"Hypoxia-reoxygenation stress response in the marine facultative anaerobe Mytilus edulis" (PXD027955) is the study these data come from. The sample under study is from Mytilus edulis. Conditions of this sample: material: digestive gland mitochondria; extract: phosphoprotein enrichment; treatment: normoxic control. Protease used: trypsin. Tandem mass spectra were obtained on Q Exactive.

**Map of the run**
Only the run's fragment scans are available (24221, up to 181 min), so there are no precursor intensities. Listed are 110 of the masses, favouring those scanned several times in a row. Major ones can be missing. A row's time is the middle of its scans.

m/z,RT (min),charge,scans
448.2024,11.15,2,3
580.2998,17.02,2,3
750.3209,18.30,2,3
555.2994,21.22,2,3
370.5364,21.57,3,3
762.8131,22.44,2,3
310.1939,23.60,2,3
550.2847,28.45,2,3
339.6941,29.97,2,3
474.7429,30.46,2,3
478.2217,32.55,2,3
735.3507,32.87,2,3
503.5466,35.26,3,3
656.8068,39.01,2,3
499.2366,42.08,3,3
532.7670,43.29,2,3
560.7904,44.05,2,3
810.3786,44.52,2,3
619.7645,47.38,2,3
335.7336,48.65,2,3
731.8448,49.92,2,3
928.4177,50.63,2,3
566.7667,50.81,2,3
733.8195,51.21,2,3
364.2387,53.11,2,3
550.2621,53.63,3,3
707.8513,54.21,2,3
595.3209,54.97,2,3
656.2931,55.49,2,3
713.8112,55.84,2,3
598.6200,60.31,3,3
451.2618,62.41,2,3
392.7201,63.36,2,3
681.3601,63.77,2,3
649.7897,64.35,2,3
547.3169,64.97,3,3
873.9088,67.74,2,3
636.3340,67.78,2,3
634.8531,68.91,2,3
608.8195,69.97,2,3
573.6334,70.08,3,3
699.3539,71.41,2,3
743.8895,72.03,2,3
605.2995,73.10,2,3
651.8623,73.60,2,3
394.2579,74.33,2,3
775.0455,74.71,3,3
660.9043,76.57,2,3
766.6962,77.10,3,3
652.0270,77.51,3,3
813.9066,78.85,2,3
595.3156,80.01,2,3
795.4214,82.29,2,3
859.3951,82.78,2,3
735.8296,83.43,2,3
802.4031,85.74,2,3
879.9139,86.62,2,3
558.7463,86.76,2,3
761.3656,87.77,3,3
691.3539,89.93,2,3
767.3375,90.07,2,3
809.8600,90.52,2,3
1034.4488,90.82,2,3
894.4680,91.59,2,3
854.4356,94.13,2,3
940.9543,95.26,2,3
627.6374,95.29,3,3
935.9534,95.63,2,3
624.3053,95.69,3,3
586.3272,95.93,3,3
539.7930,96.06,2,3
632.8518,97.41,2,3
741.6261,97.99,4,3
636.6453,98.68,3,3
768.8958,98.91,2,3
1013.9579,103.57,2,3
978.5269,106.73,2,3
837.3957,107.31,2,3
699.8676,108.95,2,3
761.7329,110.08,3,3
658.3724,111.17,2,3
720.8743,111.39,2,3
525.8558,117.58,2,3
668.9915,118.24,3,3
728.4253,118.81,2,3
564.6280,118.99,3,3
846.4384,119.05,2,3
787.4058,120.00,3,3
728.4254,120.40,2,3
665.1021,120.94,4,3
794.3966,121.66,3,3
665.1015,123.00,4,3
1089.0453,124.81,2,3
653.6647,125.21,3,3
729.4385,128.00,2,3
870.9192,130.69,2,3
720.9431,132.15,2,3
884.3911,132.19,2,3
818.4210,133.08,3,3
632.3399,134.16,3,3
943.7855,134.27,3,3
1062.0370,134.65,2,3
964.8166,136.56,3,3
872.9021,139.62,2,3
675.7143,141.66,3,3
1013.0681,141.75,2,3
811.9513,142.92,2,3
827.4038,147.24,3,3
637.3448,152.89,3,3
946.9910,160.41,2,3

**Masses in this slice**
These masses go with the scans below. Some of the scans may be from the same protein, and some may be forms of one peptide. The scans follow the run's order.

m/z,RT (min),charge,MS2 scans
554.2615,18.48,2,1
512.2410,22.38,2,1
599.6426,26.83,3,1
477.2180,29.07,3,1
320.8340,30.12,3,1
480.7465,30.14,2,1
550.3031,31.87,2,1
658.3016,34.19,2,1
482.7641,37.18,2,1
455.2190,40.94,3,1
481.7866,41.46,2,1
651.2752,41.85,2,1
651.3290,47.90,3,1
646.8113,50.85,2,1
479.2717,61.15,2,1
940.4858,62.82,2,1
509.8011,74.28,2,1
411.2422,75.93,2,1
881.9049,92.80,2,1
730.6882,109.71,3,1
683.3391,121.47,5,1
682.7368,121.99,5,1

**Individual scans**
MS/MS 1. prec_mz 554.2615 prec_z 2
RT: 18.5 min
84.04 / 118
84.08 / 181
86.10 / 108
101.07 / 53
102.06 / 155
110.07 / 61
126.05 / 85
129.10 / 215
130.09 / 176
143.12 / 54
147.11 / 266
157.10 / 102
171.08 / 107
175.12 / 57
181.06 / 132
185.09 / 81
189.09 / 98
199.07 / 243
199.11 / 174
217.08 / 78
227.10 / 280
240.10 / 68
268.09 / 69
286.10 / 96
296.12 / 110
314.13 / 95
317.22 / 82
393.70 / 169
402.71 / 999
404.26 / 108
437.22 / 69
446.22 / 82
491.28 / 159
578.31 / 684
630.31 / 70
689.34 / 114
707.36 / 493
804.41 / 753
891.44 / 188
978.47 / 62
Peak labels:
| m/z | ion |
|---|---|
| 84.04 | imm(E-H2O) |
| 84.08 | imm(K-NH3) |
| 86.10 | imm(L/I) |
| 102.06 | a1+ |
| 129.10 | y1-H2O+ |
| 130.09 | y1-NH3+ |
| 147.11 | y1+ |
| 157.10 | int. SP-CO |
| 185.09 | int. SP |
| 189.09 | a2+ |
| 199.07 | b2-H2O+ |
| 199.11 | int. PE-CO |
| 217.08 | b2+ |
| 227.10 | int. PE |
| 286.10 | b3-H2O+ |
| 296.12 | int. SPE-H2O |
| 314.13 | int. SPE |
| 317.22 | y3+ |
| 393.70 | y8-H2O++ |
| 402.71 | y8++ |
| 437.22 | y9-H2O++ |
| 446.22 | y9++ |
| 491.28 | y5+ |
| 578.31 | y6+ |
| 689.34 | y7-H2O+ |
| 707.36 | y7+ |
| 804.41 | y8+ |
| 891.44 | y9+ |
| 978.47 | y10+ |
Best match: ESSPESSSGIK 99%
From: L-2-hydroxyglutarate dehydrogenase, mitochondrial (MEDL_41068, A0A8S3TBA5)

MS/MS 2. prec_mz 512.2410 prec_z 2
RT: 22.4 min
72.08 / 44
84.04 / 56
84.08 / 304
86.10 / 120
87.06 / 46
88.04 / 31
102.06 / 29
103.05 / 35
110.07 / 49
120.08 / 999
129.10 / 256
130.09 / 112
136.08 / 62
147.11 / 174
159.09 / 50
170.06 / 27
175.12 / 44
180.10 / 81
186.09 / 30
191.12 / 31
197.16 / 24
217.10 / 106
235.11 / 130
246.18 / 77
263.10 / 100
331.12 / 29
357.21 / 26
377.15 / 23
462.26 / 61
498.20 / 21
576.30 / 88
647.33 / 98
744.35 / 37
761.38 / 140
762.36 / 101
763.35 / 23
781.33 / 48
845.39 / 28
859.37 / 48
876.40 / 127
Peak labels:
| m/z | ion |
|---|---|
| 72.08 | imm(V) |
| 84.04 | imm(E-H2O) |
| 84.08 | imm(K-NH3) |
| 87.06 | imm(N) |
| 88.04 | imm(D) |
| 102.06 | imm(E) |
| 120.08 | imm(F) |
| 129.10 | y1-H2O+ |
| 130.09 | y1-NH3+ |
| 147.11 | y1+ |
| 186.09 | int. NA |
| 235.11 | a2+ |
| 246.18 | y2+ |
| 263.10 | b2+ |
| 331.12 | int. NSE |
| 357.21 | y3-H2O+ |
| 377.15 | b3+ |
| 462.26 | y4+ |
| 576.30 | y5+ |
| 647.33 | y6+ |
| 744.35 | y7-NH3+ |
| 761.38 | y7+ |
| 876.40 | y8+ |
Best match: FDNANSEVK 99%
From: V-type proton ATPase subunit H (MEDL_20398, A0A8S3RBV9)

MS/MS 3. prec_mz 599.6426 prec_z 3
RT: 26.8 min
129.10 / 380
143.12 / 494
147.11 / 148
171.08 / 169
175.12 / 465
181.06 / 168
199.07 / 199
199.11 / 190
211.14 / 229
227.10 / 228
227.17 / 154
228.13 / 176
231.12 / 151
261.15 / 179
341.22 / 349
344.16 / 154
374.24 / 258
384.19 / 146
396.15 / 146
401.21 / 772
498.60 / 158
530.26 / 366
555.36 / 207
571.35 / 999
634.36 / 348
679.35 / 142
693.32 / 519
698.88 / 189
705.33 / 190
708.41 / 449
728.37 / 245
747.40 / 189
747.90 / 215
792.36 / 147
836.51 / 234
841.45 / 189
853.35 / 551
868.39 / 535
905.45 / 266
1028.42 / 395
Peak labels:
| m/z | ion |
|---|---|
| 175.12 | y1+ |
| 199.07 | b2-H2O+ |
| 498.60 | y14+++ |
| 571.35 | y5+ |
| 634.36 | y12++ |
| 698.88 | y13++ |
| 708.41 | y6+ |
| 747.40 | y14++ |
| 747.90 | y14++ isotope |
| 836.51 | y7+ |
Best match: ESSPESSSGIKHPVTVR 90%
From: L-2-hydroxyglutarate dehydrogenase, mitochondrial (MEDL_41068, A0A8S3TBA5)
Likely interfering peptide: ESQC(cam)YEPER, 2+, precursor 599.24. Ions: y3+ 401.21, y4+ 530.26, y5+ 693.32, y6+ 853.35

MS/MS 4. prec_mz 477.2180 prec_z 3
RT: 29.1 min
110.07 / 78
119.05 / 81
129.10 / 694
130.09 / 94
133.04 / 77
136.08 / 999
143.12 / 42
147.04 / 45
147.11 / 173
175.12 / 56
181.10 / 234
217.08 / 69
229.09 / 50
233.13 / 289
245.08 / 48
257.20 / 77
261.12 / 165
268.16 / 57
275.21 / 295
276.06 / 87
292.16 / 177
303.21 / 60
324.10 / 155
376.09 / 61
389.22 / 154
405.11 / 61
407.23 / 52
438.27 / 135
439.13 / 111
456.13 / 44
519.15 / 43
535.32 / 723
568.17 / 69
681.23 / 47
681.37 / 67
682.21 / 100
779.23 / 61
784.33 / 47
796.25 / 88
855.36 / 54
Peak labels:
| m/z | ion |
|---|---|
| 129.10 | y1-H2O+ |
| 130.09 | y1-NH3+ |
| 133.04 | imm(C(cam)) |
| 136.08 | imm(Y) |
| 147.11 | y1+ |
| 217.08 | int. DE-CO |
| 229.09 | int. NN |
| 233.13 | int. PY-CO |
| 245.08 | int. DE |
| 257.20 | y2-H2O+ |
| 261.12 | int. PY |
| 268.16 | y4++ |
| 275.21 | y2+ |
| 276.06 | int. C(cam)D |
| 292.16 | int. YK |
| 324.10 | b2+ |
| 389.22 | int. PYK |
| 405.11 | int. C(cam)DE |
| 438.27 | y3+ |
| 439.13 | b3+ |
| 519.15 | int. C(cam)DEN |
| 535.32 | y4+ |
| 568.17 | b4+ |
| 682.21 | b5+ |
| 779.23 | b6-NH3+ |
| 796.25 | b6+ |
Best match: YC(cam)DENNVPYKK 99%
From: L-2-hydroxyglutarate dehydrogenase, mitochondrial (MEDL_41068, A0A8S3TBA5)

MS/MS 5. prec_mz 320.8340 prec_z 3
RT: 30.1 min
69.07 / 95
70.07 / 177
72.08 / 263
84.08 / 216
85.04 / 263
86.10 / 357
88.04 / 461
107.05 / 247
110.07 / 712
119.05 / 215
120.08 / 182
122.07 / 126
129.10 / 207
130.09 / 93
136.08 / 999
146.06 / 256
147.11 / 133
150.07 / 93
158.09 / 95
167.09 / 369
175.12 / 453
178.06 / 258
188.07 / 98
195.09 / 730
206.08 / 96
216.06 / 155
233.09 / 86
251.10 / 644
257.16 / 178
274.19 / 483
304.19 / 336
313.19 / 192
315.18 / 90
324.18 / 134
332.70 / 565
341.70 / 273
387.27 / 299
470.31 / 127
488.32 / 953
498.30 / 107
Peak labels:
| m/z | ion |
|---|---|
| 72.08 | imm(V) |
| 86.10 | imm(L/I) |
| 88.04 | a1+ |
| 110.07 | imm(H) |
| 136.08 | imm(Y) |
| 158.09 | y1-NH3+ |
| 167.09 | int. GH-CO |
| 175.12 | y1+ |
| 195.09 | int. GH |
| 251.10 | a2+ |
| 257.16 | y2-NH3+ |
| 274.19 | y2+ |
| 304.19 | y5-H2O++ |
| 313.19 | y5++ |
| 332.70 | y6-H2O++ |
| 341.70 | y6++ |
| 387.27 | y3+ |
| 470.31 | y4-H2O+ |
| 488.32 | y4+ |
Best match: DYGHTIVR 99%
From: Leucine-rich repeat-containing protein 59 (MEDL_29533, A0A8S3SCM0)

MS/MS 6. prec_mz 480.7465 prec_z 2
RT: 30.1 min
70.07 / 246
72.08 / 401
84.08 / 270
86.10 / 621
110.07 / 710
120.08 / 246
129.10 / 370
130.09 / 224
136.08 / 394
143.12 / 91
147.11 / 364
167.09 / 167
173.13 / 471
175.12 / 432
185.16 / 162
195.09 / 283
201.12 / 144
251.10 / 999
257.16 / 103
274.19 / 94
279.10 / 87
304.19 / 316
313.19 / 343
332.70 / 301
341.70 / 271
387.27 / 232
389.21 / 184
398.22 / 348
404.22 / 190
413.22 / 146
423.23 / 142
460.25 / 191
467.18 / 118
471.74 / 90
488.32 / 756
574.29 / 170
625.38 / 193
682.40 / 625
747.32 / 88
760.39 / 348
Same neutral mass as scan 5, in a different charge state and at about the same time. Recurring here: that scan's y1+, y2+, y3+, y4+, y5++ and y6++.
Peak labels:
| m/z | ion |
|---|---|
| 72.08 | imm(V) |
| 86.10 | imm(L/I) |
| 110.07 | imm(H) |
| 136.08 | imm(Y) |
| 167.09 | int. GH-CO |
| 175.12 | y1+ |
| 195.09 | int. GH |
| 251.10 | a2+ |
| 257.16 | y2-NH3+ |
| 274.19 | y2+ |
| 279.10 | b2+ |
| 304.19 | y5-H2O++ |
| 313.19 | y5++ |
| 332.70 | y6-H2O++ |
| 341.70 | y6++ |
| 387.27 | y3+ |
| 423.23 | y7++ |
| 471.74 | precursor-H2O++ |
| 488.32 | y4+ |
| 625.38 | y5+ |
| 682.40 | y6+ |
Best match: DYGHTIVR 99%
From: Leucine-rich repeat-containing protein 59 (MEDL_29533, A0A8S3SCM0)

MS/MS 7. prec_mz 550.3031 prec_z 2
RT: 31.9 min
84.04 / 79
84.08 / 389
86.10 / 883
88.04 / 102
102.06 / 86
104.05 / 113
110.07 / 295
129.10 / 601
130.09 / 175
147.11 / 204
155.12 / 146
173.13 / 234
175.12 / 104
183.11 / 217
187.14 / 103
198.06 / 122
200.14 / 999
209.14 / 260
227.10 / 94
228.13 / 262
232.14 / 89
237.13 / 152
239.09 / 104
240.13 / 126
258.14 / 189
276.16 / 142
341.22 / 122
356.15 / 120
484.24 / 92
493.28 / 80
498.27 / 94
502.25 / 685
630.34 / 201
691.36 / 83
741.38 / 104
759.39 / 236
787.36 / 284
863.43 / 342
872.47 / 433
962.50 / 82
Peak labels:
| m/z | ion |
|---|---|
| 84.04 | imm(E-H2O) |
| 84.08 | imm(K-NH3) |
| 86.10 | imm(L/I) |
| 102.06 | imm(E) |
| 129.10 | y1-H2O+ |
| 130.09 | y1-NH3+ |
| 147.11 | y1+ |
| 200.14 | a2+ |
| 227.10 | int. PE |
| 228.13 | b2+ |
| 258.14 | y2-H2O+ |
| 276.16 | y2+ |
| 341.22 | b3+ |
| 356.15 | int. PEE |
| 484.24 | y4-H2O+ |
| 493.28 | y8++ |
| 502.25 | y4+ |
| 630.34 | y5+ |
| 741.38 | y6-H2O+ |
| 759.39 | y6+ |
| 872.47 | y7+ |
Best match: NLLEKPEEK 99%
From: V-type proton ATPase subunit H (MEDL_20398, A0A8S3RBV9)

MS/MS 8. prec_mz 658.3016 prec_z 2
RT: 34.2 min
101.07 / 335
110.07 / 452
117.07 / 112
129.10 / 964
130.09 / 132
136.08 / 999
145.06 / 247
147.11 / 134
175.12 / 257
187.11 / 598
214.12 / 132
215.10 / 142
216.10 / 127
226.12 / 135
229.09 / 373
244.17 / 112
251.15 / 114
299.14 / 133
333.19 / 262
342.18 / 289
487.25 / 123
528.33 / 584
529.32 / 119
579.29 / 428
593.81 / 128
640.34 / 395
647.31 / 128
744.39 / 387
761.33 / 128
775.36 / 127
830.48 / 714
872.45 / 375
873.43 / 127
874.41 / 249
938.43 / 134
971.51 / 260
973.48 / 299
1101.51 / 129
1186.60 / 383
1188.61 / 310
Peak labels:
| m/z | ion |
|---|---|
| 101.07 | imm(Q) |
| 129.10 | y1-H2O+ |
| 130.09 | y1-NH3+ |
| 136.08 | imm(Y) |
| 147.11 | y1+ |
| 187.11 | a2+ |
| 215.10 | b2+ |
| 244.17 | y2+ |
| 647.31 | y5+ |
| 775.36 | y6+ |
| 938.43 | y7+ |
| 1101.51 | y8+ |
Best match: DVYYQDC(cam)KPK 99%
From: RDH12 (MEDL_67729, A0A8S3VI69)

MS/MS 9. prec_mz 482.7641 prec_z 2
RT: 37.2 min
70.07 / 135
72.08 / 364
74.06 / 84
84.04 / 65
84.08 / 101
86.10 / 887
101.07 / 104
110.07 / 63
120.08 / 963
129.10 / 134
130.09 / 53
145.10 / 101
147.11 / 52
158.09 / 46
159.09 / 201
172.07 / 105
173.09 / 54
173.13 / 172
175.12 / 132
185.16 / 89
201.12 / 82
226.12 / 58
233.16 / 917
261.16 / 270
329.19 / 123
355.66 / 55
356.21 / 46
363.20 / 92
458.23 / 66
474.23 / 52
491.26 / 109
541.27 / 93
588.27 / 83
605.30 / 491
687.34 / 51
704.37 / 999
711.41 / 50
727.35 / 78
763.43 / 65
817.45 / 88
Peak labels:
| m/z | ion |
|---|---|
| 72.08 | imm(V) |
| 74.06 | imm(T) |
| 84.04 | imm(Q-NH3) |
| 86.10 | imm(L/I) |
| 101.07 | imm(Q) |
| 120.08 | imm(F) |
| 158.09 | y1-NH3+ |
| 175.12 | y1+ |
| 233.16 | a2+ |
| 261.16 | b2+ |
| 363.20 | y3+ |
| 474.23 | y4-NH3+ |
| 491.26 | y4+ |
| 588.27 | y5-NH3+ |
| 605.30 | y5+ |
| 687.34 | y6-NH3+ |
| 704.37 | y6+ |
| 817.45 | y7+ |
Best match: FIVNQTSR 99%
From: V-type proton ATPase subunit H (MEDL_20398, A0A8S3RBV9)

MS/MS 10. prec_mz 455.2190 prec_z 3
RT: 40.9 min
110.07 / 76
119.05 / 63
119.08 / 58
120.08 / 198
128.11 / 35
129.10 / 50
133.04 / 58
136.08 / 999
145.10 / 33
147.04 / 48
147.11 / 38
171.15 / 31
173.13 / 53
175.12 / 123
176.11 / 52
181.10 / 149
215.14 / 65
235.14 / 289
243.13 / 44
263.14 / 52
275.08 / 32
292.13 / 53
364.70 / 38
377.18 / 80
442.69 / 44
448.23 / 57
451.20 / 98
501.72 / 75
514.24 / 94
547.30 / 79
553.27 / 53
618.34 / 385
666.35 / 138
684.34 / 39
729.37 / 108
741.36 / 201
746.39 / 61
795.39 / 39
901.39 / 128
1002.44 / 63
Peak labels:
| m/z | ion |
|---|---|
| 110.07 | imm(H) |
| 133.04 | imm(C(cam)) |
| 136.08 | imm(Y) |
| 175.12 | y1+ |
| 235.14 | a2+ |
| 263.14 | b2+ |
| 377.18 | y3+ |
| 442.69 | y8-NH3++ |
| 451.20 | y8++ |
| 501.72 | y9++ |
| 514.24 | y4+ |
| 684.34 | y6+ |
| 741.36 | y7+ |
| 901.39 | y8+ |
| 1002.44 | y9+ |
Best match: YVVTC(cam)GGLHSDR 99%
From: L-2-hydroxyglutarate dehydrogenase, mitochondrial (MEDL_41068, A0A8S3TBA5)

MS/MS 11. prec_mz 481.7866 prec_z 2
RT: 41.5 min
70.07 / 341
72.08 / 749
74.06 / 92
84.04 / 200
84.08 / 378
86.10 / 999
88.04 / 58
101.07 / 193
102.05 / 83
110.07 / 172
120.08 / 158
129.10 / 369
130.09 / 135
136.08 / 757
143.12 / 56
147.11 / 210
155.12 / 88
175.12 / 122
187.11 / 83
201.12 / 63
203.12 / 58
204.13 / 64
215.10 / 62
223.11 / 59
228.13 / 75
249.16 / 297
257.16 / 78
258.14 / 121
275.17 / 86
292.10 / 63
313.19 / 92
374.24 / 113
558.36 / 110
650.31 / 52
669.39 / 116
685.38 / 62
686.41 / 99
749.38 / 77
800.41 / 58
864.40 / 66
Peak labels:
| m/z | ion |
|---|---|
| 72.08 | imm(V) |
| 84.04 | imm(Q-NH3) |
| 84.08 | imm(K-NH3) |
| 86.10 | imm(L/I) |
| 101.07 | imm(Q) |
| 129.10 | y1-H2O+ |
| 130.09 | y1-NH3+ |
| 136.08 | imm(Y) |
| 147.11 | y1+ |
| 228.13 | int. VQ |
| 249.16 | a2+ |
| 257.16 | y2-H2O+ |
| 258.14 | y2-NH3+ |
| 275.17 | y2+ |
| 313.19 | int. QAI |
| 374.24 | y3+ |
| 558.36 | y5+ |
| 669.39 | y6-NH3+ |
Best match: LYQAIVQK 99%
From: Uncharacterized protein (MEDL_51612, A0A8S3U9Y4)

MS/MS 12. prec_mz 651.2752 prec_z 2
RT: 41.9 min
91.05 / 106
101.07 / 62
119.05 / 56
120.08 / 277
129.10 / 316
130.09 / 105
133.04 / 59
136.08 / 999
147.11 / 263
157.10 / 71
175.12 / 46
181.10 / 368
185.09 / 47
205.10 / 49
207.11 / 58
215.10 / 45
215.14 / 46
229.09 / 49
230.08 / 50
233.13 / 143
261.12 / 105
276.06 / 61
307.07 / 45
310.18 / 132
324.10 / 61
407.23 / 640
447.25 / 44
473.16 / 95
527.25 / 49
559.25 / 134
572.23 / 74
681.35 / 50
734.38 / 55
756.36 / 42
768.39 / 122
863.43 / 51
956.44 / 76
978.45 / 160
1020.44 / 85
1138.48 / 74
Relative to scan 4, the neutral mass is about 128.10 Da lighter. Shared peaks include scan 4's b2+ and y1+. Moved by the same mass: that scan's y3+ to 310.18 (y2+ here), y4+ to 407.23 (y3+ here).
Peak labels:
| m/z | ion |
|---|---|
| 129.10 | y1-H2O+ |
| 130.09 | y1-NH3+ |
| 133.04 | imm(C(cam)) |
| 136.08 | imm(Y) |
| 147.11 | y1+ |
| 229.09 | int. NN |
| 233.13 | int. PY-CO |
| 261.12 | int. PY |
| 276.06 | int. C(cam)D |
| 310.18 | y2+ |
| 324.10 | b2+ |
| 407.23 | y3+ |
| 473.16 | int. DENN |
| 734.38 | y6+ |
| 863.43 | y7+ |
| 978.45 | y8+ |
| 1138.48 | y9+ |
Best match: YC(cam)DENNVPYK 99%
From: L-2-hydroxyglutarate dehydrogenase, mitochondrial (MEDL_41068, A0A8S3TBA5)

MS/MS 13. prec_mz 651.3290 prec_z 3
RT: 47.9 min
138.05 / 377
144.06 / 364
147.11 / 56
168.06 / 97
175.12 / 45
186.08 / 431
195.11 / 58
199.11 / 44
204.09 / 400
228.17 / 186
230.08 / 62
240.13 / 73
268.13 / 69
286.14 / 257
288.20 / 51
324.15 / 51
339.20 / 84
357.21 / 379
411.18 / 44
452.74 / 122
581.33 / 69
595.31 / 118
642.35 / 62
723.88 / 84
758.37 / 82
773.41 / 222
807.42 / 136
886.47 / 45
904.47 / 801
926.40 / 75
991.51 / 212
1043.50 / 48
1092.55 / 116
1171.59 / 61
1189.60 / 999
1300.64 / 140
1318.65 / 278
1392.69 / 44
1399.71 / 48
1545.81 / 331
Peak labels:
| m/z | ion |
|---|---|
| 138.05 | oxonium HexNAc fragment |
| 144.06 | oxonium HexNAc fragment |
| 147.11 | y1+ |
| 168.06 | oxonium HexNAc-2H2O |
| 186.08 | oxonium HexNAc-H2O |
| 195.11 | int. PP |
| 199.11 | int. PT |
| 204.09 | oxonium HexNAc |
| 228.17 | b2+ |
| 268.13 | int. PTS-H2O |
| 286.14 | int. PTS |
| 324.15 | int. PPE |
| 339.20 | b3-H2O+ |
| 357.21 | b3+ |
| 411.18 | int. SPPE |
| 452.74 | y8++ |
| 581.33 | y5+ |
| 595.31 | y11++ |
| 723.88 | y13++ |
| 773.41 | Y0++ |
| 807.42 | y7+ |
| 886.47 | y8-H2O+ |
| 904.47 | y8+ |
| 991.51 | y9+ |
| 1092.55 | y10+ |
| 1171.59 | y11-H2O+ |
| 1189.60 | y11+ |
| 1300.64 | y12-H2O+ |
| 1318.65 | y12+ |
| 1399.71 | b13+ |
| 1545.81 | Y0+ |
Best match: VKEPTSPPESSFIK and O-linked sugar of composition HexNAc2 (+406.159 Da), position not fixed by the fragments 90%
From: Thioredoxin domain-containing protein (MEDL_37520, A0A8S3T177)

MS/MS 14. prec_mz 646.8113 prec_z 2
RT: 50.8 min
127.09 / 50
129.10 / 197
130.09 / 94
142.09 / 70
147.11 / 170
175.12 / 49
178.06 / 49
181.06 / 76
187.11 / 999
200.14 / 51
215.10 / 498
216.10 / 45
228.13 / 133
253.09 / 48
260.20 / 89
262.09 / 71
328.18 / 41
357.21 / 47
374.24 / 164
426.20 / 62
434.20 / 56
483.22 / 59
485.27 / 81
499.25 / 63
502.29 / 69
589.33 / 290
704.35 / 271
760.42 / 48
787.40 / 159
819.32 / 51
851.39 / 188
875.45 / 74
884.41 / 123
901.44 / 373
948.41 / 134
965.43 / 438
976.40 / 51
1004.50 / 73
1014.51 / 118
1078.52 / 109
Peak labels:
| m/z | ion |
|---|---|
| 129.10 | y1-H2O+ |
| 130.09 | y1-NH3+ |
| 147.11 | y1+ |
| 187.11 | a2+ |
| 200.14 | int. IN-CO |
| 215.10 | b2+ |
| 228.13 | int. IN |
| 260.20 | y2+ |
| 262.09 | int. NM(ox) |
| 328.18 | b3+ |
| 357.21 | y3-NH3+ |
| 374.24 | y3+ |
| 426.20 | y7++ |
| 483.22 | y8++ |
| 485.27 | y4-NH3+ |
| 502.29 | y4+ |
| 589.33 | y5+ |
| 704.35 | y6+ |
| 787.40 | y7-CH4SO+ |
| 851.39 | y7+ |
| 901.44 | y8-CH4SO+ |
| 948.41 | y8-NH3+ |
| 965.43 | y8+ |
| 1078.52 | y9+ |
Best match: DVINM(ox)DSQNLK 99%
From: Thioredoxin domain-containing protein (MEDL_37520, A0A8S3T177)

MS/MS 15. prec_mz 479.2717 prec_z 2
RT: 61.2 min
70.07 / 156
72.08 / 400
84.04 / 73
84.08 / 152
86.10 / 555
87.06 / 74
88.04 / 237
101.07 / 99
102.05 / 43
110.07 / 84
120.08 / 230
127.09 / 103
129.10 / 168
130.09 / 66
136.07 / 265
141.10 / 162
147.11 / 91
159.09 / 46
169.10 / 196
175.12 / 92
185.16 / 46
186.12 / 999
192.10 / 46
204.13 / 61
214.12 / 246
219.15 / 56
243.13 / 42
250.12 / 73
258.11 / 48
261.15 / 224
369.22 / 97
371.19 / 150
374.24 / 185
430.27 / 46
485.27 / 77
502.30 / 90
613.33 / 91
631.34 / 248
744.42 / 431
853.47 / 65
Peak labels:
| m/z | ion |
|---|---|
| 72.08 | imm(V) |
| 84.04 | imm(E-H2O) |
| 84.08 | imm(K-NH3) |
| 86.10 | imm(L/I) |
| 87.06 | a1+ |
| 101.07 | imm(Q) |
| 102.05 | imm(E) |
| 129.10 | y1-H2O+ |
| 130.09 | y1-NH3+ |
| 147.11 | y1+ |
| 186.12 | a2+ |
| 204.13 | y2+ |
| 214.12 | b2+ |
| 243.13 | int. IE |
| 258.11 | int. EQ |
| 261.15 | y3+ |
| 371.19 | int. IEQ |
| 374.24 | y4+ |
| 485.27 | y5-NH3+ |
| 502.30 | y5+ |
| 613.33 | y6-H2O+ |
| 631.34 | y6+ |
| 744.42 | y7+ |
Best match: NVIEQLGGK 99%
From: V-type proton ATPase subunit H (MEDL_20398, A0A8S3RBV9)

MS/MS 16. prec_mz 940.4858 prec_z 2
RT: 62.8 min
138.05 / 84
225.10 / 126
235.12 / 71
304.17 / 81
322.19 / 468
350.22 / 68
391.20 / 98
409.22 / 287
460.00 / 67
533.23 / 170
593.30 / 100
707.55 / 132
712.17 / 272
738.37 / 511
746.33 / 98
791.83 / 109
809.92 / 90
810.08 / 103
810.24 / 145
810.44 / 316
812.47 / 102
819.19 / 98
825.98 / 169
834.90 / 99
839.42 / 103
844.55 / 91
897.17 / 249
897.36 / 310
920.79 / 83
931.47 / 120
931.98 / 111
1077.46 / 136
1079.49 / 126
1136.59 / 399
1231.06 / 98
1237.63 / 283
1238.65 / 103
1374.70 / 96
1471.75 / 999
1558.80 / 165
Peak labels:
| m/z | ion |
|---|---|
| 225.10 | int. HS |
| 235.12 | int. PH |
| 304.17 | b3-H2O+ |
| 322.19 | b3+ |
| 391.20 | b4-H2O+ |
| 409.22 | b4+ |
| 738.37 | y6+ |
| 839.42 | y15-H2O++ |
| 931.47 | precursor-H2O++ |
| 931.98 | precursor-NH3++ |
| 1136.59 | y10+ |
| 1237.63 | y11+ |
| 1374.70 | y12+ |
| 1471.75 | y13+ |
| 1558.80 | y14+ |
Best match: AIHSPHTGIIDYAEVTR 90%
From: L-2-hydroxyglutarate dehydrogenase, mitochondrial (MEDL_41068, A0A8S3TBA5)

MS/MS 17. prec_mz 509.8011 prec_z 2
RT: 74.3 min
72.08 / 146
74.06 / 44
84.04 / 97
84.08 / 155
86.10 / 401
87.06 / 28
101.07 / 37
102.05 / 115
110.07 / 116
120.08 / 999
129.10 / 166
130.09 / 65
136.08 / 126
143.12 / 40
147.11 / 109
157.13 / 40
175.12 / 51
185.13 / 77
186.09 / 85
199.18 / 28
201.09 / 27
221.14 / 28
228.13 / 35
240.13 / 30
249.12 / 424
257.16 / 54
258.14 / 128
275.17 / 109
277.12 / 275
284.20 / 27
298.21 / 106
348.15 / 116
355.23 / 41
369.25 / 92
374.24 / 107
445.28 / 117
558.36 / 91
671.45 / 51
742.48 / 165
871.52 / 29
Peak labels:
| m/z | ion |
|---|---|
| 72.08 | imm(V) |
| 84.04 | imm(E-H2O) |
| 84.08 | imm(K-NH3) |
| 86.10 | imm(L/I) |
| 101.07 | imm(Q) |
| 102.05 | imm(E) |
| 120.08 | imm(F) |
| 129.10 | y1-H2O+ |
| 130.09 | y1-NH3+ |
| 147.11 | y1+ |
| 157.13 | int. AL-CO |
| 185.13 | int. AL |
| 201.09 | int. EA |
| 228.13 | int. VQ |
| 249.12 | a2+ |
| 257.16 | y2-H2O+ |
| 258.14 | y2-NH3+ |
| 275.17 | y2+ |
| 277.12 | b2+ |
| 284.20 | int. IAV |
| 298.21 | int. ALI |
| 348.15 | b3+ |
| 369.25 | int. ALIA |
| 374.24 | y3+ |
| 445.28 | y4+ |
| 558.36 | y5+ |
| 742.48 | y7+ |
| 871.52 | y8+ |
Best match: FEALIAVQK 99%
From: V-type proton ATPase subunit H (MEDL_20398, A0A8S3RBV9)

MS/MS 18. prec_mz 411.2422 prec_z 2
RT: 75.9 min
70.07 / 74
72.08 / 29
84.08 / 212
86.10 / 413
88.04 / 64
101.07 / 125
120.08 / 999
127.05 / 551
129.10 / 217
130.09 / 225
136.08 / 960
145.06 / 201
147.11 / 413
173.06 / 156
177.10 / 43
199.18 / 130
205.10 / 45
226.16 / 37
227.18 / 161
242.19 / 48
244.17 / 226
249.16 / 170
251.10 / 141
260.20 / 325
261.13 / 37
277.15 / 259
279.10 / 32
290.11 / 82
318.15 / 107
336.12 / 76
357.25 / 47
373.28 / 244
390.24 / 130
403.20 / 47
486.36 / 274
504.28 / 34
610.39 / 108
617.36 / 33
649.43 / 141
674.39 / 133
Peak labels:
| m/z | ion |
|---|---|
| 84.08 | imm(K-NH3) |
| 86.10 | imm(L/I) |
| 88.04 | imm(D) |
| 129.10 | y1-H2O+ |
| 130.09 | y1-NH3+ |
| 136.08 | imm(Y) |
| 145.06 | a2+ |
| 147.11 | y1+ |
| 173.06 | b2+ |
| 199.18 | int. LL-CO |
| 227.18 | int. LL |
| 242.19 | y2-H2O+ |
| 249.16 | int. YL-CO |
| 251.10 | int. DY-CO |
| 260.20 | y2+ |
| 277.15 | int. YL |
| 279.10 | int. DY |
| 336.12 | b3+ |
| 373.28 | y3+ |
| 390.24 | int. YLL |
| 486.36 | y4+ |
| 649.43 | y5+ |
Best match: GDYLLLK 99%
From: L-2-hydroxyglutarate dehydrogenase, mitochondrial (MEDL_41068, A0A8S3TBA5)

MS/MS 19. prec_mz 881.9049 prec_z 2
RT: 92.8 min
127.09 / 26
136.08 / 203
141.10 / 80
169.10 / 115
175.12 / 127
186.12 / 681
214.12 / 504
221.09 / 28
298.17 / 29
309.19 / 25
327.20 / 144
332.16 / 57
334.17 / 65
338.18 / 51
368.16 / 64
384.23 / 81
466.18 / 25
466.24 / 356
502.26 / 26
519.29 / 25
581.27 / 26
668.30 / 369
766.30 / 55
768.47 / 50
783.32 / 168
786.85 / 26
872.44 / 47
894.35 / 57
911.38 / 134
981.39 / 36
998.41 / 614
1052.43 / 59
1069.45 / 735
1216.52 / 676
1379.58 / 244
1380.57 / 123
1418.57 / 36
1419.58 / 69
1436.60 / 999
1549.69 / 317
Peak labels:
| m/z | ion |
|---|---|
| 136.08 | imm(Y) |
| 175.12 | y1+ |
| 186.12 | a2+ |
| 214.12 | b2+ |
| 221.09 | int. GY |
| 309.19 | b3-H2O+ |
| 327.20 | b3+ |
| 334.17 | int. IGY |
| 338.18 | y2+ |
| 368.16 | int. GYF |
| 384.23 | b4+ |
| 466.24 | y3+ |
| 581.27 | y4+ |
| 668.30 | y5+ |
| 766.30 | y6-NH3+ |
| 783.32 | y6+ |
| 894.35 | y7-NH3+ |
| 911.38 | y7+ |
| 981.39 | y8-NH3+ |
| 998.41 | y8+ |
| 1052.43 | y9-NH3+ |
| 1069.45 | y9+ |
| 1216.52 | y10+ |
| 1379.58 | y11+ |
| 1419.58 | y12-NH3+ |
| 1436.60 | y12+ |
| 1549.69 | y13+ |
Best match: NVIGYFASQDSDQYR 99%
From: Thioredoxin domain-containing protein (MEDL_37520, A0A8S3T177)

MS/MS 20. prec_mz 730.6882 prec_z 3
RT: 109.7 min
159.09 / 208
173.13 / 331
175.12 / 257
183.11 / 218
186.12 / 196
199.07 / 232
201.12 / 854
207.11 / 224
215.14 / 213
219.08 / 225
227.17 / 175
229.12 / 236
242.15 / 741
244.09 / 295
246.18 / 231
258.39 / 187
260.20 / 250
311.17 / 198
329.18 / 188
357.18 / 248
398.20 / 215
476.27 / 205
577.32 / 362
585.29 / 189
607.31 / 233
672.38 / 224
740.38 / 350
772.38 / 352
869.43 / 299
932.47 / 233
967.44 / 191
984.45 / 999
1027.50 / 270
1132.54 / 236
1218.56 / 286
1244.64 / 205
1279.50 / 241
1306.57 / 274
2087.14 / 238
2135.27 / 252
Peak labels:
| m/z | ion |
|---|---|
| 242.15 | b2+ |
| 246.18 | y2+ |
| 311.17 | b3-H2O+ |
| 329.18 | b3+ |
| 357.18 | int. IQD |
| 398.20 | b4-H2O+ |
| 476.27 | y4+ |
| 577.32 | y5+ |
| 740.38 | y6+ |
| 772.38 | b7+ |
| 869.43 | y7+ |
| 967.44 | y8-NH3+ |
| 984.45 | y8+ |
| 1218.56 | y10+ |
Best match: LQSSIQDLSSFDEYTTEVK 99%
From: V-type proton ATPase subunit H (MEDL_20398, A0A8S3RBV9)

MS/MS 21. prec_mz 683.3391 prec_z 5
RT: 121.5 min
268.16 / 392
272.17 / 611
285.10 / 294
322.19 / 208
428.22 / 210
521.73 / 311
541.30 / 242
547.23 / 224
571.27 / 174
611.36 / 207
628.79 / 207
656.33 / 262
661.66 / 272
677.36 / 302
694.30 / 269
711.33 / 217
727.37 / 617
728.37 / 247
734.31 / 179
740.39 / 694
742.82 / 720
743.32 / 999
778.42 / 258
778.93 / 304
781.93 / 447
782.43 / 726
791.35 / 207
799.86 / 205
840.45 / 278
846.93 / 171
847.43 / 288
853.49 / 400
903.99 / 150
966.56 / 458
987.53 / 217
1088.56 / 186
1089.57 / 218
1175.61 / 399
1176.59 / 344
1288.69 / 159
Peak labels:
| m/z | ion |
|---|---|
| 268.16 | int. PGL |
| 285.10 | b2+ |
| 428.22 | y4+ |
| 521.73 | b8++ |
| 541.30 | y5+ |
| 547.23 | b4+ |
| 571.27 | b9++ |
| 656.33 | y6+ |
| 694.30 | b5+ |
| 727.37 | y7+ |
| 734.31 | b12-NH3++ |
| 742.82 | b12++ |
| 743.32 | b12++ isotope |
| 778.42 | y15++ |
| 791.35 | b6+ |
| 840.45 | y8+ |
| 987.53 | y9+ |
| 1088.56 | y10+ |
| 1089.57 | y10+ isotope |
| 1175.61 | y11+ |
| 1288.69 | y12+ |
Best match: HM(ox)YVFPHNVNNDLEQPGLLSTFIADLHSGK via the M+3 peak 55% / HM(ox)YVFPHNVN(deam)NDLEQPGLLSTFIADLHSGK via the M+2 peak 30% / HM(ox)YVFPHNVNN(deam)DLEQPGLLSTFIADLHSGK via the M+2 peak 10%
The 1 Da shift has two readings: isotope or deamidation.
From: Thioredoxin domain-containing protein (MEDL_37520, A0A8S3T177)

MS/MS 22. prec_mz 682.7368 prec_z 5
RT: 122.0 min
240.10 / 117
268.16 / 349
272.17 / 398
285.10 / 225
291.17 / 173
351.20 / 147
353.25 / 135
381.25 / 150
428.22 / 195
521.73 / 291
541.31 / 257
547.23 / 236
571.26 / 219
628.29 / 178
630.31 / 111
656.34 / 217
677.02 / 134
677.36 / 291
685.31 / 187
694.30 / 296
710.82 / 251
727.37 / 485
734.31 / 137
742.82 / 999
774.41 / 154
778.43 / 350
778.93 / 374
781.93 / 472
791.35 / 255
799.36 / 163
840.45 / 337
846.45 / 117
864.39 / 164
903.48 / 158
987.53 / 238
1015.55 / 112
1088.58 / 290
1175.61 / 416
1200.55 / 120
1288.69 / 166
Peak labels:
| m/z | ion |
|---|---|
| 268.16 | int. PGL |
| 285.10 | b2+ |
| 291.17 | y3+ |
| 381.25 | int. PGLL |
| 428.22 | y4+ |
| 521.73 | b8++ |
| 541.31 | y5+ |
| 547.23 | b4+ |
| 571.26 | b9++ |
| 628.29 | b10++ |
| 630.31 | b5-CH4SO+ |
| 656.34 | y6+ |
| 685.31 | b11++ |
| 694.30 | b5+ |
| 727.37 | y7+ |
| 734.31 | b12-NH3++ |
| 742.82 | b12++ |
| 778.43 | y15++ |
| 778.93 | y15++ isotope |
| 791.35 | b6+ |
| 799.36 | b13++ |
| 840.45 | y8+ |
| 987.53 | y9+ |
| 1088.58 | y10+ |
| 1175.61 | y11+ |
| 1288.69 | y12+ |
Best match: HM(ox)YVFPHNVNNDLEQPGLLSTFIADLHSGK 99%
From: Thioredoxin domain-containing protein (MEDL_37520, A0A8S3T177)

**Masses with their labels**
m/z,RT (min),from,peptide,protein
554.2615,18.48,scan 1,ESSPESSSGIK,"L-2-hydroxyglutarate dehydrogenase, mitochondrial (A0A8S3TBA5)"
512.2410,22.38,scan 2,FDNANSEVK,V-type proton ATPase subunit H (A0A8S3RBV9)
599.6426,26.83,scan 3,ESSPESSSGIKHPVTVR,"L-2-hydroxyglutarate dehydrogenase, mitochondrial (A0A8S3TBA5)"
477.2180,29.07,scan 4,YC(cam)DENNVPYKK,"L-2-hydroxyglutarate dehydrogenase, mitochondrial (A0A8S3TBA5)"
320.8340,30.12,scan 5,DYGHTIVR,Leucine-rich repeat-containing protein 59 (A0A8S3SCM0)
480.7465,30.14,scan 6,DYGHTIVR,Leucine-rich repeat-containing protein 59 (A0A8S3SCM0)
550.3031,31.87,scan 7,NLLEKPEEK,V-type proton ATPase subunit H (A0A8S3RBV9)
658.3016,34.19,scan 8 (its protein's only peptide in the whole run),DVYYQDC(cam)KPK,RDH12 (A0A8S3VI69) (rests on one peptide)
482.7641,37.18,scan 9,FIVNQTSR,V-type proton ATPase subunit H (A0A8S3RBV9)
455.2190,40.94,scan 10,YVVTC(cam)GGLHSDR,"L-2-hydroxyglutarate dehydrogenase, mitochondrial (A0A8S3TBA5)"
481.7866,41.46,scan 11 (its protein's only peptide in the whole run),LYQAIVQK,Uncharacterized protein (A0A8S3U9Y4) (rests on one peptide)
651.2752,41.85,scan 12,YC(cam)DENNVPYK,"L-2-hydroxyglutarate dehydrogenase, mitochondrial (A0A8S3TBA5)"
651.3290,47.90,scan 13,"VKEPTSPPESSFIK plus O-linked sugar of composition HexNAc2 (+406.159 Da), site not determined",Thioredoxin domain-containing protein (A0A8S3T177)
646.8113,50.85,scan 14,DVINM(ox)DSQNLK,Thioredoxin domain-containing protein (A0A8S3T177)
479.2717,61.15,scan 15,NVIEQLGGK,V-type proton ATPase subunit H (A0A8S3RBV9)
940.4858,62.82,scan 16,AIHSPHTGIIDYAEVTR,"L-2-hydroxyglutarate dehydrogenase, mitochondrial (A0A8S3TBA5)"
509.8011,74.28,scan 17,FEALIAVQK,V-type proton ATPase subunit H (A0A8S3RBV9)
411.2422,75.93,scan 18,GDYLLLK,"L-2-hydroxyglutarate dehydrogenase, mitochondrial (A0A8S3TBA5)"
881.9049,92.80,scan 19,NVIGYFASQDSDQYR,Thioredoxin domain-containing protein (A0A8S3T177)
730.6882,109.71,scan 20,LQSSIQDLSSFDEYTTEVK,V-type proton ATPase subunit H (A0A8S3RBV9)
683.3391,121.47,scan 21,HM(ox)YVFPHNVNNDLEQPGLLSTFIADLHSGK via the M+3 peak (uncertain),Thioredoxin domain-containing protein (A0A8S3T177)
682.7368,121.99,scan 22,HM(ox)YVFPHNVNNDLEQPGLLSTFIADLHSGK,Thioredoxin domain-containing protein (A0A8S3T177)

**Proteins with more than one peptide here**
- Scans 1, 3, 4, 10, 12, 16 and 18: 7 peptides of L-2-hydroxyglutarate dehydrogenase, mitochondrial (MEDL_41068, A0A8S3TBA5). These scans cover residues 63-73, 124-140, 167-183, 193-204 and 222-228 of its 569 residues.
- Scans 2, 7, 9, 15, 17 and 20: 6 peptides of V-type proton ATPase subunit H (MEDL_20398, A0A8S3RBV9). These scans cover residues 62-70, 129-136, 267-275, 318-336, 402-410 and 426-434 of its 464 residues.
- Scans 13, 14, 19, 21 and 22: 4 peptides of Thioredoxin domain-containing protein (MEDL_37520, A0A8S3T177). These scans cover residues 29-39, 161-175, 348-377 and 419-432 of its 447 residues.